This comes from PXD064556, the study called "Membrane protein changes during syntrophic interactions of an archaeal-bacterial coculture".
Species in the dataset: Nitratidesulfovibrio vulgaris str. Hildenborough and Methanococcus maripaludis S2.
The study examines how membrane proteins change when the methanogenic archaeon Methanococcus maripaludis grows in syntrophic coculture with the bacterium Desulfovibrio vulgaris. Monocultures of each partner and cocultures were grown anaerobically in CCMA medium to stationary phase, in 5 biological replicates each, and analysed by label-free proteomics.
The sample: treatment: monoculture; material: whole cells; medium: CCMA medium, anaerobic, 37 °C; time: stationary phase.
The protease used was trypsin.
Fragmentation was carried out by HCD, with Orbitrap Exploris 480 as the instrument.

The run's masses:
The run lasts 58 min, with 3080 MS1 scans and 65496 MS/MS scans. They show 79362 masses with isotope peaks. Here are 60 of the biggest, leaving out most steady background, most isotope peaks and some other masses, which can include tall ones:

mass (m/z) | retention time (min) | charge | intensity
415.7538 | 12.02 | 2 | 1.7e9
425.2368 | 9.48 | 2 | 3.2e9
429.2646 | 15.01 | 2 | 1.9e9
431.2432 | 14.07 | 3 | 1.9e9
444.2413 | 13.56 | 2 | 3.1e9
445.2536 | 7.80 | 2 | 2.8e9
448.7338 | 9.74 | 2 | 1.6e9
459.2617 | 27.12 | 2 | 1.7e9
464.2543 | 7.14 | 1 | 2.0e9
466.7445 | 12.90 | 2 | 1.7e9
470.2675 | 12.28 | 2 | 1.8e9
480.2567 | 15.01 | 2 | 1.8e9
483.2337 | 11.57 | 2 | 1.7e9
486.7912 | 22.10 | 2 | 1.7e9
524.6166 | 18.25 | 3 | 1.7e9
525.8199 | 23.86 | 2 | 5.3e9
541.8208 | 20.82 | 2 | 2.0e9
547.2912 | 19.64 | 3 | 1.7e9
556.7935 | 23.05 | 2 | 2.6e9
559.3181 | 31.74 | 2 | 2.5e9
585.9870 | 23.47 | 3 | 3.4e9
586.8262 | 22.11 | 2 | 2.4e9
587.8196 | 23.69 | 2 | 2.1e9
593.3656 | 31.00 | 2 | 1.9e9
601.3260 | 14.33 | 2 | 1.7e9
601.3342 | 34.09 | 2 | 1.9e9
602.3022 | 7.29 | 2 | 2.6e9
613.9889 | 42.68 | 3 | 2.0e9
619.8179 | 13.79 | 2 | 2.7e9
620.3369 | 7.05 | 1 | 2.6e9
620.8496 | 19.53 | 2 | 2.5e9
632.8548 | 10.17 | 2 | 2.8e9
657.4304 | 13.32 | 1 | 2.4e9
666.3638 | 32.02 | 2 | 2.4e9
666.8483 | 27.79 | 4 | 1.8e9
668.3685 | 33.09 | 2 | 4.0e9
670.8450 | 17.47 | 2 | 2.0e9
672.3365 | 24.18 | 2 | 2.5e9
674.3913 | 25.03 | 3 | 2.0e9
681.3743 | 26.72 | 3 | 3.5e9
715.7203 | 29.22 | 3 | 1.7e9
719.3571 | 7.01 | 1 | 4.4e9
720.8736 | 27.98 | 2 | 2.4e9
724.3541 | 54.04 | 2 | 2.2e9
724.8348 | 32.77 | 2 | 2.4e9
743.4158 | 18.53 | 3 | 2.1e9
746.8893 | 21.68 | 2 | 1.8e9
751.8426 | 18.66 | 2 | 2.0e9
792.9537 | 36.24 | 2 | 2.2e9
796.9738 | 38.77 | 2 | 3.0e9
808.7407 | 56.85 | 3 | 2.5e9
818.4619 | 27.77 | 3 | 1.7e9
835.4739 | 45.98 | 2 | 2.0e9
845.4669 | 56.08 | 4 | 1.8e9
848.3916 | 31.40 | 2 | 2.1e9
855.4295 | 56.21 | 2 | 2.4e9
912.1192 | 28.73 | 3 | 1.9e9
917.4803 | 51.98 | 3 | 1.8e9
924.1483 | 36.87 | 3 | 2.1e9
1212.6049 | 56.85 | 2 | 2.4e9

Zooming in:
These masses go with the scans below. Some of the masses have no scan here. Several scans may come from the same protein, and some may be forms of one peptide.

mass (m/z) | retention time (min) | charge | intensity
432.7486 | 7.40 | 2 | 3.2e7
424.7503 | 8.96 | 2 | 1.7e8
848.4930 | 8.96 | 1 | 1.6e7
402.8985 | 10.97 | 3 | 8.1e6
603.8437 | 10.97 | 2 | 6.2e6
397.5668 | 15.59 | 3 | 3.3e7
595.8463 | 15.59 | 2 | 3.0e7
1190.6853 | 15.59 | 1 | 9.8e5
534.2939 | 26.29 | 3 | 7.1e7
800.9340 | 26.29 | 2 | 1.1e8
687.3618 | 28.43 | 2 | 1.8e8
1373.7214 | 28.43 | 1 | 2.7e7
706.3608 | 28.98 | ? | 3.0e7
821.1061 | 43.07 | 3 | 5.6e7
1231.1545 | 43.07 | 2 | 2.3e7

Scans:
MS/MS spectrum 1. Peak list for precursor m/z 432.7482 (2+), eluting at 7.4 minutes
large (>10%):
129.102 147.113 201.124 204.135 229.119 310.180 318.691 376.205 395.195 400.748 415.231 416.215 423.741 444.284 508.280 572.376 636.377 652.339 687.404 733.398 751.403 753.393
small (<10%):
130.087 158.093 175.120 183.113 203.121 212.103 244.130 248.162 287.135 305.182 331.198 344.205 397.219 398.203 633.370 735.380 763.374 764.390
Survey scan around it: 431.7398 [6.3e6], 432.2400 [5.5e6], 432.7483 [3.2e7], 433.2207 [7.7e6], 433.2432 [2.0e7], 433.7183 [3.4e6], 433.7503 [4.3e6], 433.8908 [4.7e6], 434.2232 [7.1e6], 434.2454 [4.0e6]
Match: IDKIM(ox)TK, 99%
Source protein: CBS domain-containing protein (MMP1016, Q6LYH5)
Peak assignments: y(1)+ 147.113, y(2)+ 248.162, y(3)+ 395.195, y(4)+ 508.280, y(5)+ 636.377, y(5)++ 318.691, y(6)+ 751.403, y(6)++ 376.205, b(2)+ 229.119, y(1)-H2O+ 129.102, y(1)-NH3+ 130.087, y(3)-CH4SO+ 331.198, y(4)-CH4SO+ 444.284, y(5)-CH4SO+ 572.376, y(5)-NH3++ 310.180, y(6)-CH4SO+ 687.404, y(6)-H2O+ 733.398, y(6)-CH4SO++ 344.205, a(2)+ 201.124, precursor-CH4SO++ 400.748, precursor-H2O++ 423.741, int DK 244.130

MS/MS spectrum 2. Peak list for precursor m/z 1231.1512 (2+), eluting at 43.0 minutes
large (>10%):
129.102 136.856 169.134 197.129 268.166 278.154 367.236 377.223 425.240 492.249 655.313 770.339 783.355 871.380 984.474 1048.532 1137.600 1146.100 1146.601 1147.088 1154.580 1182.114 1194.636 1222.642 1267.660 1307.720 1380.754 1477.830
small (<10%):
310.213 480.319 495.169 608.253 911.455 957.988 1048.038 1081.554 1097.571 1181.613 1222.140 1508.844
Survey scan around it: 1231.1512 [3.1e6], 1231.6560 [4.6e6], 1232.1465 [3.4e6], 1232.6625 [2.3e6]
Match: VAPVIDENDKLIGIITDYDVMK, 99%
Source protein: CBS domain-containing protein (MMP1016, Q6LYH5)
Peak assignments: y(2)+ 278.154, y(3)+ 377.223, y(4)+ 492.249, y(5)+ 655.313, y(6)+ 770.339, y(7)+ 871.380, y(8)+ 984.474, y(10)+ 1154.580, y(11)+ 1267.660, y(12)+ 1380.754, y(13)+ 1508.844, y(18)++ 1048.038, y(20)++ 1146.100, y(21)++ 1181.613, b(3)+ 268.166, b(4)+ 367.236, b(5)+ 480.319, b(10)+ 1081.554, b(11)+ 1194.636, b(12)+ 1307.720, b(14)+ 1477.830, y(1)-H2O+ 129.102, precursor-H2O++ 1222.140, precursor-NH3++ 1222.642, int PV-CO 169.134, int PV 197.129, int PVI 310.213, int PVID 425.240, y(18)++ isotope 1048.532, y(20)++ isotope 1146.601, y(21)++ isotope 1182.114

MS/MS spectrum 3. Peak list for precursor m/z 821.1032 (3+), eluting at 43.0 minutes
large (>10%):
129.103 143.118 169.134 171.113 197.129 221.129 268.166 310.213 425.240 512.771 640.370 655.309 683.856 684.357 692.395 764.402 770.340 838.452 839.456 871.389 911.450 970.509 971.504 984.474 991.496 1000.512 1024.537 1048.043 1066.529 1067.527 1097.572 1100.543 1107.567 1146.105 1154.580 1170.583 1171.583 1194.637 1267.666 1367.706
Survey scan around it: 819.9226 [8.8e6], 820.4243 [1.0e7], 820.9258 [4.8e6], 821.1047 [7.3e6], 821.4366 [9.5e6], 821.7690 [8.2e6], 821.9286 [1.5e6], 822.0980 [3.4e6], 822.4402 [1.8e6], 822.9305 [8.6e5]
Same neutral mass as scan 2, at another charge and at about the same time. Shared peaks include that scan's y(5)+, y(6)+, y(7)+, y(8)+, y(10)+, y(11)+, y(18)++ and y(20)++.
Match: VAPVIDENDKLIGIITDYDVMK, 99%
Source protein: CBS domain-containing protein (MMP1016, Q6LYH5)
Peak assignments: y(5)+ 655.309, y(6)+ 770.340, y(7)+ 871.389, y(8)+ 984.474, y(10)+ 1154.580, y(11)+ 1267.666, y(17)++ 991.496, y(18)++ 1048.043, y(20)++ 1146.105, y(20)+++ 764.402, b(2)+ 171.113, b(3)+ 268.166, b(11)+ 1194.637, y(1)-H2O+ 129.103, a(2)+ 143.118, int PV-CO 169.134, int PV 197.129, int PVI 310.213, int PVID 425.240

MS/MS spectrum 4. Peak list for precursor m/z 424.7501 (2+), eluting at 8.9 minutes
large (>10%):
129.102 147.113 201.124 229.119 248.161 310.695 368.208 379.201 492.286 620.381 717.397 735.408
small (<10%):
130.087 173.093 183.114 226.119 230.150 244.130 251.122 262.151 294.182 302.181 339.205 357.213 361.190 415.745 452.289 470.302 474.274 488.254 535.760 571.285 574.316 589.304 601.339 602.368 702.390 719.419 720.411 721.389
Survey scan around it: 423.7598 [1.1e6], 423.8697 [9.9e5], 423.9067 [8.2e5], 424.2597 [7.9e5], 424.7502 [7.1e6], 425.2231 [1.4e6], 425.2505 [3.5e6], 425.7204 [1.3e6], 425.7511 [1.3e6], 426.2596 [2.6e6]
Relative to scan 1, this peptide measures about 16.00 Da lighter. Shared peaks include scan 1's b(2)+, y(1)+ and y(2)+. Moved by the same mass, divided by the ion's charge: that scan's y(3)+ to 379.201, y(4)+ to 492.286, y(5)+ to 620.381, y(5)++ to 310.695, y(6)+ to 735.408.
Match: IDKIMTK, 99%
Source protein: CBS domain-containing protein (MMP1016, Q6LYH5)
Peak assignments: y(1)+ 147.113, y(2)+ 248.161, y(3)+ 379.201, y(4)+ 492.286, y(5)+ 620.381, y(5)++ 310.695, y(6)+ 735.408, y(6)++ 368.208, b(2)+ 229.119, b(3)+ 357.213, b(4)+ 470.302, b(5)+ 601.339, b(6)+ 702.390, y(1)-H2O+ 129.102, y(1)-NH3+ 130.087, y(2)-H2O+ 230.150, y(3)-H2O+ 361.190, y(4)-H2O+ 474.274, y(5)-H2O+ 602.368, y(5)-NH3++ 302.181, y(6)-H2O+ 717.397, b(3)-H2O+ 339.205, b(4)-H2O+ 452.289, a(2)+ 201.124, precursor-H2O++ 415.745, int DK 244.130, int DKIM 488.254

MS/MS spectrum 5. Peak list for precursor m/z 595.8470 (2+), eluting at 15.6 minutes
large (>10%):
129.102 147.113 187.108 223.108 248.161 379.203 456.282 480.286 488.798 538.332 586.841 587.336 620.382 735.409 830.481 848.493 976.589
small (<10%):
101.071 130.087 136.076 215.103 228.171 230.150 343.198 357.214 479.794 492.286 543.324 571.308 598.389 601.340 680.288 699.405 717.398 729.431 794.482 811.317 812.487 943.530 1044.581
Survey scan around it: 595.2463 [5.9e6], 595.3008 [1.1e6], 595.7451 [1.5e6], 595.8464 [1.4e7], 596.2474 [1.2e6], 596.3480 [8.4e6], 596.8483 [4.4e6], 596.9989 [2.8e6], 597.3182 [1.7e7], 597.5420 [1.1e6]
Against scan 4, this peptide measures about 342.19 Da heavier. Shared peaks include that scan's y(1)+, y(2)+, y(3)+, y(4)+, y(5)+ and y(6)+. Moved by the same mass: scan 4's b(2)+ to 571.308 (b(5)+ here), b(3)+ to 699.405 (b(6)+ here), b(4)+ to 812.487 (b(7)+ here), b(5)+ to 943.530 (b(8)+ here), b(6)+ to 1044.581 (b(9)+ here).
Match: DVKIDKIMTK, 99%
Source protein: CBS domain-containing protein (MMP1016, Q6LYH5)
Peak assignments: y(1)+ 147.113, y(2)+ 248.161, y(3)+ 379.203, y(4)+ 492.286, y(5)+ 620.382, y(6)+ 735.409, y(7)+ 848.493, y(8)+ 976.589, y(8)++ 488.798, y(9)++ 538.332, b(2)+ 215.103, b(3)+ 343.198, b(4)+ 456.282, b(5)+ 571.308, b(6)+ 699.405, b(7)+ 812.487, b(8)+ 943.530, b(9)+ 1044.581, y(1)-H2O+ 129.102, y(1)-NH3+ 130.087, y(2)-H2O+ 230.150, y(6)-H2O+ 717.398, y(7)-H2O+ 830.481, y(8)-H2O++ 479.794, y(8)-NH3++ 480.286, b(7)-H2O+ 794.482, a(2)+ 187.108, precursor-H2O++ 586.841, precursor-NH3++ 587.336, int VK 228.171, int KID 357.214

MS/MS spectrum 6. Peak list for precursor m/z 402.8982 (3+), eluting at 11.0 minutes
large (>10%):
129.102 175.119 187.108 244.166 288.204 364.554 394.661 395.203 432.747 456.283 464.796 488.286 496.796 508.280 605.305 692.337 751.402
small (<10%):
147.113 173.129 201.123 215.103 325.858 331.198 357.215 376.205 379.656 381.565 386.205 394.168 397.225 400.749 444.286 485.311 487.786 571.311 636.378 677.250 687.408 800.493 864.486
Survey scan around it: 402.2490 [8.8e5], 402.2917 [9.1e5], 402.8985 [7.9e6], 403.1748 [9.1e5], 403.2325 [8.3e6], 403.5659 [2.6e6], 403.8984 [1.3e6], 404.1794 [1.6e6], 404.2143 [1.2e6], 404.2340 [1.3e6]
Compared with scan 5, this peptide measures about 15.99 Da heavier. The peaks in common include that scan's b(2)+, b(4)+, b(5)+ and y(1)+. Moved by the same mass, divided by the ion's charge: that scan's y(4)+ to 508.280, y(5)+ to 636.378, y(6)+ to 751.402, y(7)+ to 864.486, y(8)++ to 496.796.
Match: DVKIDKIM(ox)TK, 99%
Source protein: CBS domain-containing protein (MMP1016, Q6LYH5)
Peak assignments: y(1)+ 147.113, y(4)+ 508.280, y(5)+ 636.378, y(6)+ 751.402, y(6)++ 376.205, y(7)+ 864.486, y(7)++ 432.747, y(8)++ 496.796, y(9)+++ 364.554, b(2)+ 215.103, b(4)+ 456.283, b(5)+ 571.311, y(1)-H2O+ 129.102, y(3)-CH4SO+ 331.198, y(4)-CH4SO+ 444.286, y(6)-CH4SO+ 687.408, y(7)-CH4SO+ 800.493, y(7)-CH4SO++ 400.749, y(8)-CH4SO++ 464.796, y(8)-H2O++ 487.786, y(8)-NH3++ 488.286, a(2)+ 187.108, precursor-CH4SO+++ 381.565, precursor-NH3+++ 397.225, int KID 357.215, int KIDK 485.311

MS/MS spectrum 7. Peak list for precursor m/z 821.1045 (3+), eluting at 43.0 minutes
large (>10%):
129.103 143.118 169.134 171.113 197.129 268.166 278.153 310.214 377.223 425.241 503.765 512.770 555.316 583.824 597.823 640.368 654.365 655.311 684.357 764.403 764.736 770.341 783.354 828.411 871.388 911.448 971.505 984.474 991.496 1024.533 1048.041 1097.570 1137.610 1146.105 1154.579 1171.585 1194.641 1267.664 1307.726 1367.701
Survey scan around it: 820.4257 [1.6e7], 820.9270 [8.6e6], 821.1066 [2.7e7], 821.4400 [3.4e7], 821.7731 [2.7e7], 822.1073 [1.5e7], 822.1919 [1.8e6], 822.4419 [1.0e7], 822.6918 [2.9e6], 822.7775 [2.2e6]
The same neutral mass as scan 2, at another charge and at about the same time. Shared peaks include scan 2's y(5)+, y(6)+, y(7)+, y(8)+, y(10)+, y(11)+, y(18)++ and y(20)++.
Match: VAPVIDENDKLIGIITDYDVMK, 99%
Source protein: CBS domain-containing protein (MMP1016, Q6LYH5)
Peak assignments: y(2)+ 278.153, y(3)+ 377.223, y(5)+ 655.311, y(6)+ 770.341, y(7)+ 871.388, y(8)+ 984.474, y(10)+ 1154.579, y(11)+ 1267.664, y(17)++ 991.496, y(18)++ 1048.041, y(20)++ 1146.105, y(20)+++ 764.403, b(2)+ 171.113, b(3)+ 268.166, b(11)+ 1194.641, b(11)++ 597.823, b(12)+ 1307.726, b(12)++ 654.365, y(1)-H2O+ 129.103, a(2)+ 143.118, int PV-CO 169.134, int PV 197.129, int PVI 310.214, int PVID 425.241, y(20)+++ isotope 764.736

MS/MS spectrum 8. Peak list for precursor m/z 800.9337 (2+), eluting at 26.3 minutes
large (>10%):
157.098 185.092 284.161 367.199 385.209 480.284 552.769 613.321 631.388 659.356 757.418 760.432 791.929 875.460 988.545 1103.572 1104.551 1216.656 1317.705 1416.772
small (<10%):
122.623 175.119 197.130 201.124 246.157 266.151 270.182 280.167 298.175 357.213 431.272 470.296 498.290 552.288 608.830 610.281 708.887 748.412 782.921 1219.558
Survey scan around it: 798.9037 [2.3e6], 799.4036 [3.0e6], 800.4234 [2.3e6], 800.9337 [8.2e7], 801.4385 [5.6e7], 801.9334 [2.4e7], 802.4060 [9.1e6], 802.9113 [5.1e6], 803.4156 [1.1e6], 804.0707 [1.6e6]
Match: SPVTIDIDESIGKAR, 99%
Source protein: CBS domain-containing protein (MMP1016, Q6LYH5)
Peak assignments: y(1)+ 175.119, y(2)+ 246.157, y(4)+ 431.272, y(6)+ 631.388, y(7)+ 760.432, y(8)+ 875.460, y(9)+ 988.545, y(10)+ 1103.572, y(10)++ 552.288, y(11)+ 1216.656, y(11)++ 608.830, y(12)+ 1317.705, y(12)++ 659.356, y(13)+ 1416.772, y(13)++ 708.887, y(14)++ 757.418, b(2)+ 185.092, b(3)+ 284.161, b(4)+ 385.209, b(5)+ 498.290, b(6)+ 613.321, y(14)-H2O++ 748.412, b(3)-H2O+ 266.151, b(4)-H2O+ 367.199, b(5)-H2O+ 480.284, a(2)+ 157.098, a(4)+ 357.213, a(5)+ 470.296, precursor-H2O++ 791.929, int PV 197.130, int VT 201.124, int PVT-H2O 280.167, int PVT 298.175

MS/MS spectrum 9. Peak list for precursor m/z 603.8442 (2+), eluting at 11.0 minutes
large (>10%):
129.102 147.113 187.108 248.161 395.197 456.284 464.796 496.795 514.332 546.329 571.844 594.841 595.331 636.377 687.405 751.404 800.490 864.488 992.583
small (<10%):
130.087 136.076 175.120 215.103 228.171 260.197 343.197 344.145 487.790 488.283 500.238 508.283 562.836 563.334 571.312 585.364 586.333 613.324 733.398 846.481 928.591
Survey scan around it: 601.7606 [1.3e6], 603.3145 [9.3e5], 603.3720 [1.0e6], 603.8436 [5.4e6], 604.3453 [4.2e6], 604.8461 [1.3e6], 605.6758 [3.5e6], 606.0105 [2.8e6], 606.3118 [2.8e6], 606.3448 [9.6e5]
The same neutral mass as scan 6, in a different charge state and at about the same time. Recurring here: that scan's b(4)+, b(5)+, y(1)+, y(4)+, y(5)+, y(6)+, y(7)+ and y(8)++.
Match: DVKIDKIM(ox)TK, 99%
Source protein: CBS domain-containing protein (MMP1016, Q6LYH5)
Peak assignments: y(1)+ 147.113, y(2)+ 248.161, y(3)+ 395.197, y(4)+ 508.283, y(5)+ 636.377, y(6)+ 751.404, y(7)+ 864.488, y(8)+ 992.583, y(8)++ 496.795, y(9)++ 546.329, b(2)+ 215.103, b(3)+ 343.197, b(4)+ 456.284, b(5)+ 571.312, y(1)-H2O+ 129.102, y(1)-NH3+ 130.087, y(6)-CH4SO+ 687.405, y(6)-H2O+ 733.398, y(7)-CH4SO+ 800.490, y(7)-H2O+ 846.481, y(8)-CH4SO+ 928.591, y(8)-CH4SO++ 464.796, y(8)-H2O++ 487.790, y(8)-NH3++ 488.283, y(9)-CH4SO++ 514.332, a(2)+ 187.108, precursor-CH4SO++ 571.844, precursor-H2O++ 594.841, precursor-NH3++ 595.331, int VK 228.171

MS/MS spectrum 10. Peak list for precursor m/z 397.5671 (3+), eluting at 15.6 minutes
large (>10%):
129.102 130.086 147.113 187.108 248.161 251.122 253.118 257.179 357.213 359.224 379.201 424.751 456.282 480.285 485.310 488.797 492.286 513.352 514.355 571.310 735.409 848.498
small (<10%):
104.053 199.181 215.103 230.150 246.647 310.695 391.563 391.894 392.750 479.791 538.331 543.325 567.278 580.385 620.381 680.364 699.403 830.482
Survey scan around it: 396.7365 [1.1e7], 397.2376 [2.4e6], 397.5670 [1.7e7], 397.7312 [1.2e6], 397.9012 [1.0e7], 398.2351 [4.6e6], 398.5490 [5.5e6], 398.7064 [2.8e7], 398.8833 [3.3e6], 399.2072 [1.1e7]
Same neutral mass as scan 5, in a different charge state and at about the same time. Shared peaks include scan 5's y(2)+, y(3)+, y(4)+, y(5)+, y(6)+, y(7)+, y(8)++ and y(9)++.
Match: DVKIDKIMTK, 99%
Source protein: CBS domain-containing protein (MMP1016, Q6LYH5)
Peak assignments: y(1)+ 147.113, y(2)+ 248.161, y(3)+ 379.201, y(4)+ 492.286, y(4)++ 246.647, y(5)+ 620.381, y(5)++ 310.695, y(6)+ 735.409, y(7)+ 848.498, y(7)++ 424.751, y(8)++ 488.797, y(9)++ 538.331, y(9)+++ 359.224, b(2)+ 215.103, b(4)+ 456.282, b(5)+ 571.310, b(6)+ 699.403, y(1)-H2O+ 129.102, y(1)-NH3+ 130.086, y(2)-H2O+ 230.150, y(7)-H2O+ 830.482, y(8)-H2O++ 479.791, y(8)-NH3++ 480.285, a(2)+ 187.108, precursor-H2O+++ 391.563, precursor-NH3+++ 391.894, int KID 357.213, int KIDK 485.310, imm. M 104.053

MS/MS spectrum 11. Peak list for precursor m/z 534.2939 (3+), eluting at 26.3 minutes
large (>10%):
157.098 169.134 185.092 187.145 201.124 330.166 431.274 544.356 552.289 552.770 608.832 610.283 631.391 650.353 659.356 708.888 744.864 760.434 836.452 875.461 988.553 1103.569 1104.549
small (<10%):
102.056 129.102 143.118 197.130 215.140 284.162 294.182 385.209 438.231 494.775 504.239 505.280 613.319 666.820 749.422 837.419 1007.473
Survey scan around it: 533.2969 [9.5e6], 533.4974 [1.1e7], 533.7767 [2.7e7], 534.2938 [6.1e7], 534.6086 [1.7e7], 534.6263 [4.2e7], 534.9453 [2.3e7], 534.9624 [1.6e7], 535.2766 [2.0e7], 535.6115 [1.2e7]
Same neutral mass as scan 8, at another charge and at about the same time. Shared peaks include scan 8's y(7)+, y(8)+, y(9)+, y(10)+, y(10)++, y(11)++, y(12)++ and y(13)++.
Match: SPVTIDIDESIGKAR, 99%
Source protein: CBS domain-containing protein (MMP1016, Q6LYH5)
Peak assignments: y(4)+ 431.274, y(5)+ 544.356, y(6)+ 631.391, y(7)+ 760.434, y(8)+ 875.461, y(8)++ 438.231, y(9)+ 988.553, y(9)++ 494.775, y(10)+ 1103.569, y(10)++ 552.289, y(11)++ 608.832, y(12)++ 659.356, y(13)++ 708.888, y(14)+++ 505.280, b(2)+ 185.092, b(3)+ 284.162, b(4)+ 385.209, b(6)+ 613.319, y(12)-H2O++ 650.353, a(2)+ 157.098, int PV-CO 169.134, int TI-CO 187.145, int PV 197.130, int VT 201.124, int TI 215.140, int TID 330.166, imm. E 102.056

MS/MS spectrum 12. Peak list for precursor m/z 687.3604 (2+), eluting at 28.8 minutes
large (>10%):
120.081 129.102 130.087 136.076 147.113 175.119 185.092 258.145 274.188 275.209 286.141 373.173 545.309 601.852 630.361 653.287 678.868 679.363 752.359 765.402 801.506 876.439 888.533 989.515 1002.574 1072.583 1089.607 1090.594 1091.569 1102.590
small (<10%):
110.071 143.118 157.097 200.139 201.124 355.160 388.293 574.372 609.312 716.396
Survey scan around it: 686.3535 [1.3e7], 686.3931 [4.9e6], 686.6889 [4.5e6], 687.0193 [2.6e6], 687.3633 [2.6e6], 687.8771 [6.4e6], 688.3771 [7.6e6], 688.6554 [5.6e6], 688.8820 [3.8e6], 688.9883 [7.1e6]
Relative to scan 8, the neutral mass is about 227.15 Da lighter. The peaks in common include that scan's b(2)+. Moved by the same mass: scan 8's y(10)+ to 876.439 (y(8)+ here), y(11)+ to 989.515 (y(9)+ here).
Match: SPVTIDIDESIGK, 90%
Source protein: CBS domain-containing protein (MMP1016, Q6LYH5)
Peak assignments: y(1)+ 147.113, y(8)+ 876.439, y(9)+ 989.515, b(2)+ 185.092, y(1)-H2O+ 129.102, y(1)-NH3+ 130.087, a(2)+ 157.097

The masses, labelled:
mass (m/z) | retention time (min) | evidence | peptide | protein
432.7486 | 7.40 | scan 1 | IDKIM(ox)TK | CBS domain-containing protein (Q6LYH5)
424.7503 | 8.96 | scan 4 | IDKIMTK | CBS domain-containing protein (Q6LYH5)
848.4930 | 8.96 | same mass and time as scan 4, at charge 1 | IDKIMTK | CBS domain-containing protein (Q6LYH5)
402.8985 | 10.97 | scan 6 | DVKIDKIM(ox)TK | CBS domain-containing protein (Q6LYH5)
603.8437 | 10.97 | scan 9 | DVKIDKIM(ox)TK | CBS domain-containing protein (Q6LYH5)
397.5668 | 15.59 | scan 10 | DVKIDKIMTK | CBS domain-containing protein (Q6LYH5)
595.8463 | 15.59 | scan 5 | DVKIDKIMTK | CBS domain-containing protein (Q6LYH5)
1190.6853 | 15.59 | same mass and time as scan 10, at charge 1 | DVKIDKIMTK | CBS domain-containing protein (Q6LYH5)
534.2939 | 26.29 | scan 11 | SPVTIDIDESIGKAR | CBS domain-containing protein (Q6LYH5)
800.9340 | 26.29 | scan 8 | SPVTIDIDESIGKAR | CBS domain-containing protein (Q6LYH5)
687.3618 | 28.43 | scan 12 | SPVTIDIDESIGK | CBS domain-containing protein (Q6LYH5)
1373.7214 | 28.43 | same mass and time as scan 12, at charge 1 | SPVTIDIDESIGK | CBS domain-containing protein (Q6LYH5)
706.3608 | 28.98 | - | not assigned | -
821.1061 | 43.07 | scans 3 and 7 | VAPVIDENDKLIGIITDYDVMK | CBS domain-containing protein (Q6LYH5)
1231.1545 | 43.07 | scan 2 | VAPVIDENDKLIGIITDYDVMK | CBS domain-containing protein (Q6LYH5)

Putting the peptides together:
- Scans 1, 2, 3, 4, 5, 6, 7, 8, 9, 10, 11 and 12: 5 peptides of CBS domain-containing protein (MMP1016, Q6LYH5). These scans cover residues 93-114 and 124-148 of its 413 residues.